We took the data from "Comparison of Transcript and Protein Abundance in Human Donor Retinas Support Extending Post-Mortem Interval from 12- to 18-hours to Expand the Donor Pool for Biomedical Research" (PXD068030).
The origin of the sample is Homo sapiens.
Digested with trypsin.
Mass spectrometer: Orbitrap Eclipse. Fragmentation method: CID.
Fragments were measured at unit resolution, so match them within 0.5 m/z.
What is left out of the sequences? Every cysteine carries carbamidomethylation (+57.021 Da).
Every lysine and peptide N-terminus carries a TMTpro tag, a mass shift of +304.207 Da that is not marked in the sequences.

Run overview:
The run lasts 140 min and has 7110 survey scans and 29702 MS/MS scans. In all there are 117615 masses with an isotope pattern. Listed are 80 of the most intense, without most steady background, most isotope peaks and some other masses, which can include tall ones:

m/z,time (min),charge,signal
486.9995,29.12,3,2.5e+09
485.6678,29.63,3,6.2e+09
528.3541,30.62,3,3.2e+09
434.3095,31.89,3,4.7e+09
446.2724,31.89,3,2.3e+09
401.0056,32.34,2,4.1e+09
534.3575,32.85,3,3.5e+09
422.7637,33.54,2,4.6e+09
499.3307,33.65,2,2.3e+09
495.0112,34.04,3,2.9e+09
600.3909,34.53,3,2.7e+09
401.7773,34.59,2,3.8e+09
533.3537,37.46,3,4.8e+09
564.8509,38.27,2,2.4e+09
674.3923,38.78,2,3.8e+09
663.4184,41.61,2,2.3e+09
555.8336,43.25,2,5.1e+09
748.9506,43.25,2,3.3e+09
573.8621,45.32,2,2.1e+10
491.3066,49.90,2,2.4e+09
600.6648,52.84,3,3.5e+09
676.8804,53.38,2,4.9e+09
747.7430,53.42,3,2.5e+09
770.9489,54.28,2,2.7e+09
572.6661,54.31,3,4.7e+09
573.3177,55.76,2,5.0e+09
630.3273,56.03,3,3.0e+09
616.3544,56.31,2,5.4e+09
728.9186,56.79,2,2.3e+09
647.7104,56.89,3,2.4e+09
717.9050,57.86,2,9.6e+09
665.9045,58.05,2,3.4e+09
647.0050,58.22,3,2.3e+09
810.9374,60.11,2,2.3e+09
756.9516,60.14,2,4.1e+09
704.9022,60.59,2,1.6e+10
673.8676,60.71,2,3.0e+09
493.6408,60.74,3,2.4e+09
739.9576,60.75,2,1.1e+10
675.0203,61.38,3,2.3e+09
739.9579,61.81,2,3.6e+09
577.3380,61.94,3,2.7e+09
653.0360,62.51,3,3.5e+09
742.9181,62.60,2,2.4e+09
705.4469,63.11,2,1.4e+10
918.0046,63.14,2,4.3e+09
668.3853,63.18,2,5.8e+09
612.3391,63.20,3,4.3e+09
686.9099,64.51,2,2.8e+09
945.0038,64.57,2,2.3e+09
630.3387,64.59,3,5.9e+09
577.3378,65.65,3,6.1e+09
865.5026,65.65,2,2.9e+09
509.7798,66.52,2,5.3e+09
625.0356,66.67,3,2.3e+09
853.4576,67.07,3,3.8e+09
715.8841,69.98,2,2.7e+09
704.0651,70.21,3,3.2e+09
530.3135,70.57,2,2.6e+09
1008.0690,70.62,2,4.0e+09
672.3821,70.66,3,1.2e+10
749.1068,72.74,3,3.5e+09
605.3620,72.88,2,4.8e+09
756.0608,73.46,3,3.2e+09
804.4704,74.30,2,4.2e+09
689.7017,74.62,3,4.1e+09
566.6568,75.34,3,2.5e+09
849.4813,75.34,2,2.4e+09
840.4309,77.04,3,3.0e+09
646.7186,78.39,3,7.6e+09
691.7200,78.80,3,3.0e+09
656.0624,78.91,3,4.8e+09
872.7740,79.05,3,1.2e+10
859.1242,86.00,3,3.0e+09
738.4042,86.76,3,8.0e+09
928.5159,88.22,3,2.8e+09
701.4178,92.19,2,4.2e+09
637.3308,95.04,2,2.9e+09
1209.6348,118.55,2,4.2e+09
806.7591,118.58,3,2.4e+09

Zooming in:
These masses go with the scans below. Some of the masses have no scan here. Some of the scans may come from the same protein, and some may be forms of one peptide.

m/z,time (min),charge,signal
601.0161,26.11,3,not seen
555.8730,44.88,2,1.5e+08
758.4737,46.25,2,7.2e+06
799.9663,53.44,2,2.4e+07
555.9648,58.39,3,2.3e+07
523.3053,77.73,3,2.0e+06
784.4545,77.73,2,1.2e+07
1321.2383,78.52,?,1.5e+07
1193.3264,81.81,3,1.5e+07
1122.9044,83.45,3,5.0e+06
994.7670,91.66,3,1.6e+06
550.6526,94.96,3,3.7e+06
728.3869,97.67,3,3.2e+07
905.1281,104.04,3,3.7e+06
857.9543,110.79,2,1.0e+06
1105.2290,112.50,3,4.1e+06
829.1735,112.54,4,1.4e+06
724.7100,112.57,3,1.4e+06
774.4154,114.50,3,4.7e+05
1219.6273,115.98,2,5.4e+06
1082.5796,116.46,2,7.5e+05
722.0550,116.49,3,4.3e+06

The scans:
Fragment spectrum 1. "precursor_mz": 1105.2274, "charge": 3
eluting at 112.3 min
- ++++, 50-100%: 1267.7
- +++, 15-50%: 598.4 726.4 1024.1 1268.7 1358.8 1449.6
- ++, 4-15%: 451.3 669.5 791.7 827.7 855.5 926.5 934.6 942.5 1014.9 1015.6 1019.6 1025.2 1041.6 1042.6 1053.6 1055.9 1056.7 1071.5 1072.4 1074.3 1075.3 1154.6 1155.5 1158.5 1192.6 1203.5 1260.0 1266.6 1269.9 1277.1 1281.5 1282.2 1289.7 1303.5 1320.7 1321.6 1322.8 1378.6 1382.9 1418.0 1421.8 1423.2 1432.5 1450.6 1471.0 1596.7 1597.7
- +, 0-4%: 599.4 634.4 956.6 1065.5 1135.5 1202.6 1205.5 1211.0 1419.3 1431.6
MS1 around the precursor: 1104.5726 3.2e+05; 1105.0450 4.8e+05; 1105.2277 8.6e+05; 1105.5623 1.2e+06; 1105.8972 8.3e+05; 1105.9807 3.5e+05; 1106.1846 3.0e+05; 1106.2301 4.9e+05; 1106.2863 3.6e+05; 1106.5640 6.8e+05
Fragment ions:
y1	451.3
y2	598.4
y3	669.5
y4	726.4
y5	855.5
y6	942.5
y8	1202.6
y9	1289.7
y16++	1024.1
b5	926.5
b6	1041.6
b7	1154.6
b8	1267.7
b14++	956.6
b16++	1056.7
b22++	1358.8
y7-H2O	1053.6
b23-H2O++	1423.2
y2 isotope	599.4
b6 isotope	1042.6
b7 isotope	1155.5
b8 isotope	1268.7
Best hit: EEYSLDLIPFDGDLLSMESEGAFK - 99%
Protein: Vacuolar protein sorting-associated protein 33A (VPS33A, Q96AX1)

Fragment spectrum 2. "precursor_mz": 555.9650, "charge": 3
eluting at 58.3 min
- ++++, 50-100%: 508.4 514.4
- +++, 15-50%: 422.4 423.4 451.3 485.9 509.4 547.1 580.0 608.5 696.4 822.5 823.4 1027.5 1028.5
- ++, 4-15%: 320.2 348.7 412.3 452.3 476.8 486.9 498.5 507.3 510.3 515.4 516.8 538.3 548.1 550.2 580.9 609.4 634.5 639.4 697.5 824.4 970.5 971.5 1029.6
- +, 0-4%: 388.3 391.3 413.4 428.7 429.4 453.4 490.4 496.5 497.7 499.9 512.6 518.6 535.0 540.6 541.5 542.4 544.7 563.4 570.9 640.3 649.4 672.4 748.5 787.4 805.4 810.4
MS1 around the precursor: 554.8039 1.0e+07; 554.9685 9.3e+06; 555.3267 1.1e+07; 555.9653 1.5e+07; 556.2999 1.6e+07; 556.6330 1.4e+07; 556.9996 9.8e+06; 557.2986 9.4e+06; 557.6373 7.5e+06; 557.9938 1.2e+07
Fragment ions:
y1	451.3
y2	508.4
y3	639.4
y3++	320.2
y4	696.4
y4++	348.7
y5++	422.4
b2	563.4
b4	823.4
b4++	412.3
b5	970.5
b5++	485.9
b6	1027.5
b6++	514.4
b7++	580.0
b8++	608.5
b4-H2O	805.4
b5-H2O++	476.8
precursor-H2O+++	550.2
y1 isotope	452.3
y2 isotope	509.4
y3 isotope	640.3
y4 isotope	697.5
b4 isotope	824.4
b5 isotope	971.5
b6 isotope	1028.5
Best hit: EEPYFGMGK - 99%
Protein: Alpha-ketoglutarate-dependent dioxygenase FTO (FTO, Q9C0B1)

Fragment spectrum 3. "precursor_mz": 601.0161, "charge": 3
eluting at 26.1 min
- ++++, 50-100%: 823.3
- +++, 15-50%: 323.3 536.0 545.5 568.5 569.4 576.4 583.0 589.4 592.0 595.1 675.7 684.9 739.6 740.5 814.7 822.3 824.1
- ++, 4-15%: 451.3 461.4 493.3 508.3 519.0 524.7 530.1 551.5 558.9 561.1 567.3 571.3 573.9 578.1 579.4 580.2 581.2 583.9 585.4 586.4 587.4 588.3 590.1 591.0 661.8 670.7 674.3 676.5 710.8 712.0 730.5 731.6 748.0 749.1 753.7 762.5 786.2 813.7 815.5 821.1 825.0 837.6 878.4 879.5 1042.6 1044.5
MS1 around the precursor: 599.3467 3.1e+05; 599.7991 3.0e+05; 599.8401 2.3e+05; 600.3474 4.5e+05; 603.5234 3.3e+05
Fragment ions: -
Best hit: no peptide assigned

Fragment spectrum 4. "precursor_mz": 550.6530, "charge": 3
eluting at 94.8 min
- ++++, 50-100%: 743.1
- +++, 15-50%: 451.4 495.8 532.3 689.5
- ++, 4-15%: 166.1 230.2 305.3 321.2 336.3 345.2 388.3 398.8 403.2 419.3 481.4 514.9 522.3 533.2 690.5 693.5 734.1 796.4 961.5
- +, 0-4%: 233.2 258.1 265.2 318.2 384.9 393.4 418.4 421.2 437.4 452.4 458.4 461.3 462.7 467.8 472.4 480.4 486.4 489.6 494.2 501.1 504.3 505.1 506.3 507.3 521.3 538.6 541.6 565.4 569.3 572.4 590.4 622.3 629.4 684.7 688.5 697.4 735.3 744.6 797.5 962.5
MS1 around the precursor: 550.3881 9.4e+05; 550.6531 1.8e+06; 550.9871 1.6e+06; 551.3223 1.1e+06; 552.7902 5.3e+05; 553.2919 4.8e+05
Fragment ions:
y1	166.1
y3	393.4
y4	521.3
y5	622.3
y8	961.5
b3	590.4
b4	689.5
b7++	514.9
b8++	565.4
b10++	693.5
b11++	743.1
a2	461.3
b4 isotope	690.5
y8 isotope	962.5
Best hit: ALTVPELTQQVF - 90%
Protein: Tubulin beta chain (TUBB, P07437)

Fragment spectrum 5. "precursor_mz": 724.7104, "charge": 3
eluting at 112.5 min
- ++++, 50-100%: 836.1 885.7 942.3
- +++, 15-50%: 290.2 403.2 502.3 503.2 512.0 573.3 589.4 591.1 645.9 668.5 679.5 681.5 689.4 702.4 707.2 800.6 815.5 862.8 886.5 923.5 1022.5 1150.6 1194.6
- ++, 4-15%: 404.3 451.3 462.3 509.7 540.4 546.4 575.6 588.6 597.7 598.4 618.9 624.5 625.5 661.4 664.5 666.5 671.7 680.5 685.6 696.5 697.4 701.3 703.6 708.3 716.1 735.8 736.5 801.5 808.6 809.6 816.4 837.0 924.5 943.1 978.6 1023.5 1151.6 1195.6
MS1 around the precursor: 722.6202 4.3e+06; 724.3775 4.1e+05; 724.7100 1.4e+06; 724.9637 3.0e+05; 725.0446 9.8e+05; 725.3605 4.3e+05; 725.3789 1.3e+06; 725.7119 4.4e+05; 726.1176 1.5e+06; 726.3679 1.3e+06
Fragment ions:
y2	290.2
y3	403.2
y4	502.3
y5	573.3
y6	702.4
y7	815.5
y8	978.6
y10	1150.6
y11++	625.5
b2	546.4
b3	661.4
b4	808.6
b5	923.5
b6	1022.5
b6++	512.0
b8	1194.6
b8++	597.7
b9++	679.5
b10++	735.8
b11++	800.6
b12++	836.1
b13++	885.7
b14++	942.3
y3 isotope	404.3
y6 isotope	703.6
b4 isotope	809.6
y7 isotope	816.4
b5 isotope	924.5
b6 isotope	1023.5
y10 isotope	1151.6
b8 isotope	1195.6
Best hit: LQDFN[Deamidated]VGDYIEAVLDR - 98%
Protein: Glycogen phosphorylase, brain form (PYGB, P11216)

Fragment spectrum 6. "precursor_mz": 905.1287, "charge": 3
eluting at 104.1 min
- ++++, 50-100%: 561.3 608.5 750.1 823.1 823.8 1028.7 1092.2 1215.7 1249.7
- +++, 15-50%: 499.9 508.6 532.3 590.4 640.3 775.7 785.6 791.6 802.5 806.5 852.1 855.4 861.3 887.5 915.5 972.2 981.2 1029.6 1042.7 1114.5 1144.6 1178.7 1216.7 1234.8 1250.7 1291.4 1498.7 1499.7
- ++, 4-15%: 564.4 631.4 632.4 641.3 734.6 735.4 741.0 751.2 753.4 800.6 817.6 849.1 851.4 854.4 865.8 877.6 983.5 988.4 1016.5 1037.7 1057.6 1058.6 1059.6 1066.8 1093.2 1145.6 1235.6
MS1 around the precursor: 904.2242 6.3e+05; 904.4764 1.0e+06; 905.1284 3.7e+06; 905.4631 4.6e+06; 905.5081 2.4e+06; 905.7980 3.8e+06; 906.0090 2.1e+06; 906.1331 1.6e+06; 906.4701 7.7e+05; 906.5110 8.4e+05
Fragment ions:
y5	640.3
y6	753.4
y7	854.4
y8	983.5
y9	1114.5
y13	1498.7
y13++	750.1
y14++	785.6
b3	590.4
b5	802.5
b6	915.5
b7	1016.5
b8	1144.6
b9	1215.7
b9++	608.5
b13++	800.6
b16++	981.2
b17++	1037.7
b20++	1234.8
b21++	1291.4
b13-H2O++	791.6
b16-H2O++	972.2
b17-H2O++	1028.7
a6	887.5
y5 isotope	641.3
b8 isotope	1145.6
b9 isotope	1216.7
y13 isotope	1499.7
Best hit: GDIPDLTQAPSSLMETLEQHLN - 99%
Protein: Clathrin coat assembly protein AP180 (SNAP91, O60641)

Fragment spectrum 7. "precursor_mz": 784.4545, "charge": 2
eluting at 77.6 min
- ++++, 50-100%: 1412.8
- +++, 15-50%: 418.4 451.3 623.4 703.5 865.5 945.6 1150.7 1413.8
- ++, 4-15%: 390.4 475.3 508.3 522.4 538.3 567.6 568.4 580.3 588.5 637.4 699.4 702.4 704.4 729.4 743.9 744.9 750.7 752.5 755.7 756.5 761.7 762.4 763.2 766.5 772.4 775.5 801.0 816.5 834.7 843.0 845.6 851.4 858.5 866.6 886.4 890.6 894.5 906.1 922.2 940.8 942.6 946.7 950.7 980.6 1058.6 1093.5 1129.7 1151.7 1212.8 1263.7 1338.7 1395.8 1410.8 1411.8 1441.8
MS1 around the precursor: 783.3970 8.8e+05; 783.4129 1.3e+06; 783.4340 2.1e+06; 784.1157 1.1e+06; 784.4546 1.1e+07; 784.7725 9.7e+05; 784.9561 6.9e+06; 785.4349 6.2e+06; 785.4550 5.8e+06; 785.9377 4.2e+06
Fragment ions:
y5	623.4
y6	752.5
y7	865.5
y8	980.6
y10	1150.7
b1	418.4
b2	475.3
b3	588.5
b4	703.5
b5	816.5
b6	945.6
b7	1058.6
b8	1129.7
y9-H2O++	538.3
b9-H2O	1212.8
a1	390.4
precursor-H2O++	775.5
b4 isotope	704.4
y7 isotope	866.6
b6 isotope	946.7
y10 isotope	1151.7
Best hit: LGLDIEIATYR - 99%
Protein: Keratin, type II cuticular Hb2 (KRT82, Q9NSB4) (or a close relative), a common contaminant

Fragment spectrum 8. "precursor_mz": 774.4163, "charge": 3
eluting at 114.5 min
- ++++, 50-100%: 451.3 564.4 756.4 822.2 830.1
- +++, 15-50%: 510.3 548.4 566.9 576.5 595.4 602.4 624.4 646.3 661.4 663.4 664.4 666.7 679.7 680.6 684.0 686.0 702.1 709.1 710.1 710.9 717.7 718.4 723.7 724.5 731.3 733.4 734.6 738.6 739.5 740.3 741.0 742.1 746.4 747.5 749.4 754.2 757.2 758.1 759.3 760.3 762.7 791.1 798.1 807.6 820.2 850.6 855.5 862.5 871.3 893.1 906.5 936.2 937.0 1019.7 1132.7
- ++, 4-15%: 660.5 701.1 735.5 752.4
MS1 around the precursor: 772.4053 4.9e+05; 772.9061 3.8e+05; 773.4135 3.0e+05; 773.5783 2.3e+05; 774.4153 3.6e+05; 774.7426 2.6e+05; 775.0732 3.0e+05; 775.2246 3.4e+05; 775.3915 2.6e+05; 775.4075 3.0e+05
Fragment ions:
y4	576.5
y5	663.4
y10++	595.4
b3	660.5
b5	906.5
b6	1019.7
b7	1132.7
b8++	602.4
b12++	830.1
y5-NH3	646.3
y5 isotope	664.4
Best hit: LELMDIIAENVLSEDR[Deamidated]R - 30%; or LELMDIIAENVLSEDRR[Deamidated] - 5%
Protein: Vacuolar protein sorting-associated protein 33A (VPS33A, Q96AX1), if the peptide is right

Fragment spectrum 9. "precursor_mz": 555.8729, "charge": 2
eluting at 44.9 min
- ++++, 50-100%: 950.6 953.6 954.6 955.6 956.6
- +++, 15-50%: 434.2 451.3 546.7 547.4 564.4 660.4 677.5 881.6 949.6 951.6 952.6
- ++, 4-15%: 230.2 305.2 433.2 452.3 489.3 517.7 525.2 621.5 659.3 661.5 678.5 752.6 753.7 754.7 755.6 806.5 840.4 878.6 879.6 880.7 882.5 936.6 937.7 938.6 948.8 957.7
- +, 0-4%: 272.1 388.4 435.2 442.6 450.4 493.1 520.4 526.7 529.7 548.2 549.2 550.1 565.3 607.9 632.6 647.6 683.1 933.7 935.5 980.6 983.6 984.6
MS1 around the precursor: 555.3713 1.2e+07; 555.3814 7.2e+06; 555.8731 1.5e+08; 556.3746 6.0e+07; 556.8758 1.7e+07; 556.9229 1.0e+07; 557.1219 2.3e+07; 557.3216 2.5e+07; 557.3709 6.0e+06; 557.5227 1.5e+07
Fragment ions: -
Best hit: none found

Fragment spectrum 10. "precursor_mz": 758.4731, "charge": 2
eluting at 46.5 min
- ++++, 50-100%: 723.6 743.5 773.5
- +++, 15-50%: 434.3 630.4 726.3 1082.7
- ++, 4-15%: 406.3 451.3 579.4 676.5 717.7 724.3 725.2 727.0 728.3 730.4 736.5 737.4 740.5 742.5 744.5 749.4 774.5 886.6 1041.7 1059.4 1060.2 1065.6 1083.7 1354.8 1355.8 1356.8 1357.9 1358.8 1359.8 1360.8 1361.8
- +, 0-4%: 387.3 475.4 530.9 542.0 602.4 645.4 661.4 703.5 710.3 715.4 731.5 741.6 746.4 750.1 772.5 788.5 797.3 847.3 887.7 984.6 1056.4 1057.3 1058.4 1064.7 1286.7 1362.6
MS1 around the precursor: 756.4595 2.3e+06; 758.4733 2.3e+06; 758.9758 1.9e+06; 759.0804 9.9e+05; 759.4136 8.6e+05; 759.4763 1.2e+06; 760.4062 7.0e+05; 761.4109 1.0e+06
Fragment ions:
y1	451.3
y2	579.4
y3	676.5
y4	773.5
y4++	387.3
y5	886.6
y7	1082.7
y7++	542.0
b1	434.3
b3	630.4
b4	743.5
b7	1065.6
y7-H2O	1064.7
a1	406.3
a3	602.4
a4	715.4
precursor-H2O++	749.4
b4 isotope	744.5
y4 isotope	774.5
y5 isotope	887.7
y7 isotope	1083.7
Best hit: EPVLPPQK - 99%
Protein: NADH dehydrogenase [ubiquinone] 1 beta subcomplex subunit 6 (NDUFB6, O95139)

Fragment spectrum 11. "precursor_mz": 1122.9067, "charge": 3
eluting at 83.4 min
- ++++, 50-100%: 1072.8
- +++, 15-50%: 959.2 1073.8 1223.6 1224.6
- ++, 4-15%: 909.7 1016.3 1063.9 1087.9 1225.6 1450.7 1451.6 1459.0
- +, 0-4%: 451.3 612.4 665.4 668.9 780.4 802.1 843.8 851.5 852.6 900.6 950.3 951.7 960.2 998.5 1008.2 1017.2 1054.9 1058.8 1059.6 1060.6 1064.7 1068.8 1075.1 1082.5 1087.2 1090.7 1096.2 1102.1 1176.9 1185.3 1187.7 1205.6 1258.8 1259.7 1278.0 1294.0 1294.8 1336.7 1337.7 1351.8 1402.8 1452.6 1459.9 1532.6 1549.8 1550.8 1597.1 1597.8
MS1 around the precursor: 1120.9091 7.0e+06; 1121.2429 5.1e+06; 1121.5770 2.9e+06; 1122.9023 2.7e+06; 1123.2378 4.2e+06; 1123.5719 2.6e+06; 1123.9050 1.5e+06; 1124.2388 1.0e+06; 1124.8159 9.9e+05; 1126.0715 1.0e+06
Fragment ions:
y3	451.3
y10	1223.6
y10++	612.4
y11	1336.7
y12	1450.7
y13	1549.8
b6	1059.6
b11++	802.1
b12++	852.6
b13++	909.7
b14++	959.2
b15++	1016.3
b16++	1072.8
b21++	1351.8
b23++	1459.0
b24++	1532.6
b25++	1597.1
b6 isotope	1060.6
y10 isotope	1224.6
y11 isotope	1337.7
y12 isotope	1451.6
y13 isotope	1550.8
Best hit: HLDYLIQATNETNVNIPQM[Oxidation]ADTLFER - 99%
Protein: Clathrin coat assembly protein AP180 (SNAP91, O60641)

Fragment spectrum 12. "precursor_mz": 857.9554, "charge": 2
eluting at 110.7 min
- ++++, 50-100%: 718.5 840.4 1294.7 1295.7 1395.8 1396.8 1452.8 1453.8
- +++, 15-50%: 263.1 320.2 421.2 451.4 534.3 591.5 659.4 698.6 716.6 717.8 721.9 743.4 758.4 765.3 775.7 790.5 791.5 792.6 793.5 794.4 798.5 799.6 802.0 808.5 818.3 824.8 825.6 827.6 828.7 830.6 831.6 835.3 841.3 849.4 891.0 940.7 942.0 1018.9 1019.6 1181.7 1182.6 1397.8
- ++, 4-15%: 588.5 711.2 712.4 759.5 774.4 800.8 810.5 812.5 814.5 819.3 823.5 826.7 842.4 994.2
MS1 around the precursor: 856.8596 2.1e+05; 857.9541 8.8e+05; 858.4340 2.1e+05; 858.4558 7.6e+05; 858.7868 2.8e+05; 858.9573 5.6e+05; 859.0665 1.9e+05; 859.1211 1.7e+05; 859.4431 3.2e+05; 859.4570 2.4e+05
Fragment ions:
y2	263.1
y3	320.2
y4	421.2
y5	534.3
b3	588.5
b4	774.4
b7	1181.7
b8	1294.7
b9	1395.8
b10	1452.8
b7 isotope	1182.6
b9 isotope	1396.8
Best hit: AIVWDEYLTGPF - 99%
Protein: Vacuolar protein sorting-associated protein 33A (VPS33A, Q96AX1)

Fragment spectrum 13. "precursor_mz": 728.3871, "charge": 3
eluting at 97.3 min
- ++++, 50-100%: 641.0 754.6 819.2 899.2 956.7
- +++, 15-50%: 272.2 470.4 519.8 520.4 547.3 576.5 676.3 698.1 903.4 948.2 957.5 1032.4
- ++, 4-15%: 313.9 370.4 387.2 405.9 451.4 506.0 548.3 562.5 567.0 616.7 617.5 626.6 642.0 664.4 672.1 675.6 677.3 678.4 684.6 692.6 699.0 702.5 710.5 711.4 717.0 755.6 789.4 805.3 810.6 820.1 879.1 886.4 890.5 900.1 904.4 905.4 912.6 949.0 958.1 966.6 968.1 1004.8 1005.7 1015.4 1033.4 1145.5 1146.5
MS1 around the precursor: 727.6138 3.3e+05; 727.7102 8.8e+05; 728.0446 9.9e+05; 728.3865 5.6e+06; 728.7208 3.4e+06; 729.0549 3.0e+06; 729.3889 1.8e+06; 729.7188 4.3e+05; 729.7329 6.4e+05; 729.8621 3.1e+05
Fragment ions:
y2	272.2
y3	387.2
y4	547.3
y5	676.3
y6	789.4
y7	903.4
y8	1032.4
y9	1145.5
b3++	313.9
b5	810.6
b5++	405.9
b6++	470.4
b7++	519.8
b8++	576.5
b9++	641.0
b10++	698.1
b11++	754.6
b12++	819.2
b13++	899.2
b14++	956.7
y7-NH3	886.4
y8-NH3	1015.4
y4 isotope	548.3
y5 isotope	677.3
y8 isotope	1033.4
y9 isotope	1146.5
Best hit: AHLLAEVIENLECDPR - 99%
Protein: m7GpppX diphosphatase (DCPS, Q96C86)

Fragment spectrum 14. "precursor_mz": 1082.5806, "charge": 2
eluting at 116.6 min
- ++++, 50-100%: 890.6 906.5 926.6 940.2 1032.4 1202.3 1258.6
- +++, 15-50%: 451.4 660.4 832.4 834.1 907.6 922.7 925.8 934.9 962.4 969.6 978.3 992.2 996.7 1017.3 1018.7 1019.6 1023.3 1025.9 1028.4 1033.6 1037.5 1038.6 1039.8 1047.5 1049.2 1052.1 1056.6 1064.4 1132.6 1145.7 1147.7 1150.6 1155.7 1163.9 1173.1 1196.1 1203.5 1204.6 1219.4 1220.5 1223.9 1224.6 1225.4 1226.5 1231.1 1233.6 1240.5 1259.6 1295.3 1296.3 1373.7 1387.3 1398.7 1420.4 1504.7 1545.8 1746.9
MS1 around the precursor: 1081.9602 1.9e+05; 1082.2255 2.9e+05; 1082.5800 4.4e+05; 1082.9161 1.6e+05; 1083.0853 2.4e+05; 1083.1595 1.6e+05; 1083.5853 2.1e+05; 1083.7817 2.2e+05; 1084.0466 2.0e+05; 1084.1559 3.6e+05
Fragment ions:
y7	832.4
y9	1032.4
y10	1145.7
y11	1258.6
y12	1373.7
y13	1504.7
y15	1746.9
b3	660.4
b5	906.5
b6	1019.6
b7	1132.6
b11	1545.8
b5 isotope	907.6
y9 isotope	1033.6
y11 isotope	1259.6
Best hit: LELMDIIAENVLSEDR - 99%
Protein: Vacuolar protein sorting-associated protein 33A (VPS33A, Q96AX1)

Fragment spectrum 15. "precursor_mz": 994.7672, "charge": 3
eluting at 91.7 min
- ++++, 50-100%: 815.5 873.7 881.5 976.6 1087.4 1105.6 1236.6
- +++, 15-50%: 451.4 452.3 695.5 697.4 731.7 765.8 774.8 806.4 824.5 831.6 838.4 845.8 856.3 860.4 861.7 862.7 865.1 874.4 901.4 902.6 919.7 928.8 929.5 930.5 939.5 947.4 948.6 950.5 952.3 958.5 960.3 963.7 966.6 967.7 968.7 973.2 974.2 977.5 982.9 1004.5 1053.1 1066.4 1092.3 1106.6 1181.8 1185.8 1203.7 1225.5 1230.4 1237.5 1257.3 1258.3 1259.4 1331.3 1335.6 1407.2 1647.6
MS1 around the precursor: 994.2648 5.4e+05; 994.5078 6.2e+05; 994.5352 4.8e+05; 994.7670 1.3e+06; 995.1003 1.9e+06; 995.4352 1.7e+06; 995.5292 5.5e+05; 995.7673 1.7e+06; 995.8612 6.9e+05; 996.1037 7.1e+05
Fragment ions:
y5	697.4
y6	860.4
y7	947.4
y8	1004.5
y9	1105.6
y10	1236.6
y11	1335.6
y15++	862.7
b4	901.4
b5	1087.4
b10++	774.8
b11	1647.6
b11++	824.5
b12++	873.7
b13++	939.5
b20++	1331.3
y7-H2O	929.5
b11-H2O++	815.5
b12-H2O++	865.1
b16-H2O++	1053.1
b4++ or y3-H2O	451.4
y9 isotope	1106.6
y10 isotope	1237.5
Best hit: FECCWN[Deamidated]GSDSVVMTGSYNNFFR - 90%
Protein: Serine/threonine-protein phosphatase 2A 55 kDa regulatory subunit B alpha isoform (PPP2R2A, P63151)

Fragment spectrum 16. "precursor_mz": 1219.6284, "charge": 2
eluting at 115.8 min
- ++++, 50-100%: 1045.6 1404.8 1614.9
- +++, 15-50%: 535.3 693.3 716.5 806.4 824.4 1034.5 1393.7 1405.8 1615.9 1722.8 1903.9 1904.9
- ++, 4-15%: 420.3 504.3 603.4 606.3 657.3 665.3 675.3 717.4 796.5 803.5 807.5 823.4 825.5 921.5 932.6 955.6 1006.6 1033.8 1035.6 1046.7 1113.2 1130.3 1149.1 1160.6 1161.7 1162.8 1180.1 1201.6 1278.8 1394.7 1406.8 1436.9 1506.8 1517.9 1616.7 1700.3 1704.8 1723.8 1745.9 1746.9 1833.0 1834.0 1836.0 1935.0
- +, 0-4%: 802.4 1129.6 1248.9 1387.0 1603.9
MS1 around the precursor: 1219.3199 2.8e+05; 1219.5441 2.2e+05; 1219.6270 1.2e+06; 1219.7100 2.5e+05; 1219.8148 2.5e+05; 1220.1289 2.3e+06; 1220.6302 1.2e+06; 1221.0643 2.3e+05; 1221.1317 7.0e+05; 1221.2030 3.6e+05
Fragment ions:
y4	504.3
y5	603.4
y6	716.5
y8	932.6
y9	1045.6
y10	1160.6
y12	1404.8
y13	1517.9
y14	1614.9
y15	1745.9
y16	1833.0
y17	1903.9
b1	420.3
b2	535.3
b3	606.3
b4	693.3
b5	824.4
b6	921.5
b7	1034.5
b9	1278.8
b10	1393.7
b11	1506.8
b13	1722.8
b14	1836.0
b15	1935.0
b4-H2O	675.3
b5-H2O	806.4
b13-H2O	1704.8
a4	665.3
a5	796.5
a7	1006.6
y6 isotope	717.4
b5-H2O isotope	807.5
b5 isotope	825.5
b7 isotope	1035.6
y9 isotope	1046.7
y10 isotope	1161.7
b10 isotope	1394.7
y12 isotope	1405.8
y14 isotope	1615.9
b13 isotope	1723.8
y15 isotope	1746.9
y16 isotope	1834.0
y17 isotope	1904.9
Best hit: DDASMPLPFDLTDIVSELR - 99%
Protein: Alpha-ketoglutarate-dependent dioxygenase FTO (FTO, Q9C0B1)

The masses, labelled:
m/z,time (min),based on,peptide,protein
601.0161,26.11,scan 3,unassigned,-
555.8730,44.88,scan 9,unassigned,-
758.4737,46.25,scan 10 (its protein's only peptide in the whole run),EPVLPPQK,NDUFB6 (rests on one peptide)
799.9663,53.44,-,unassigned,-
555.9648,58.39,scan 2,EEPYFGMGK,FTO
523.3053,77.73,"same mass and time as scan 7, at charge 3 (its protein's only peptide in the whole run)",LGLDIEIATYR,"KRT82 (or a close relative), a contaminant (rests on one peptide)"
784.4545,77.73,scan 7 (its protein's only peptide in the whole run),LGLDIEIATYR,"KRT82 (or a close relative), a contaminant (rests on one peptide)"
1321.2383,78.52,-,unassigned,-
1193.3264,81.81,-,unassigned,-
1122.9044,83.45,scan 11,HLDYLIQATNETNVNIPQM[Oxidation]ADTLFER,SNAP91
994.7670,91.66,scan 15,FECCWN[Deamidated]GSDSVVMTGSYNNFFR,PPP2R2A
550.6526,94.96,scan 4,ALTVPELTQQVF,TUBB
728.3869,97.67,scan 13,AHLLAEVIENLECDPR,DCPS
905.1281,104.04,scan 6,GDIPDLTQAPSSLMETLEQHLN,SNAP91
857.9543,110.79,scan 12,AIVWDEYLTGPF,VPS33A
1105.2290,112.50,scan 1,EEYSLDLIPFDGDLLSMESEGAFK,VPS33A
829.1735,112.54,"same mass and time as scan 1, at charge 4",EEYSLDLIPFDGDLLSMESEGAFK,VPS33A
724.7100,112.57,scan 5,LQDFN[Deamidated]VGDYIEAVLDR,PYGB
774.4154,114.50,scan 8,LELMDIIAENVLSEDR[Deamidated]R (only a guess),"VPS33A, if the peptide is right"
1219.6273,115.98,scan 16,DDASMPLPFDLTDIVSELR,FTO
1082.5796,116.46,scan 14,LELMDIIAENVLSEDR,VPS33A
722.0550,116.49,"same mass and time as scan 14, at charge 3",LELMDIIAENVLSEDR,VPS33A

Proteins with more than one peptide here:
- Scans 1, 12 and 14: 3 peptides of Vacuolar protein sorting-associated protein 33A (VPS33A, Q96AX1). These scans cover residues 35-46, 87-102 and 138-161 of its 596 residues. Scan 8 may belong here too.
- Scans 2 and 16: 2 peptides of Alpha-ketoglutarate-dependent dioxygenase FTO (FTO, Q9C0B1). These scans cover residues 217-225 and 479-497 of its 505 residues.
- Scans 6 and 11: 2 peptides of Clathrin coat assembly protein AP180 (SNAP91, O60641). These scans cover residues 41-66 and 262-283 of its 907 residues.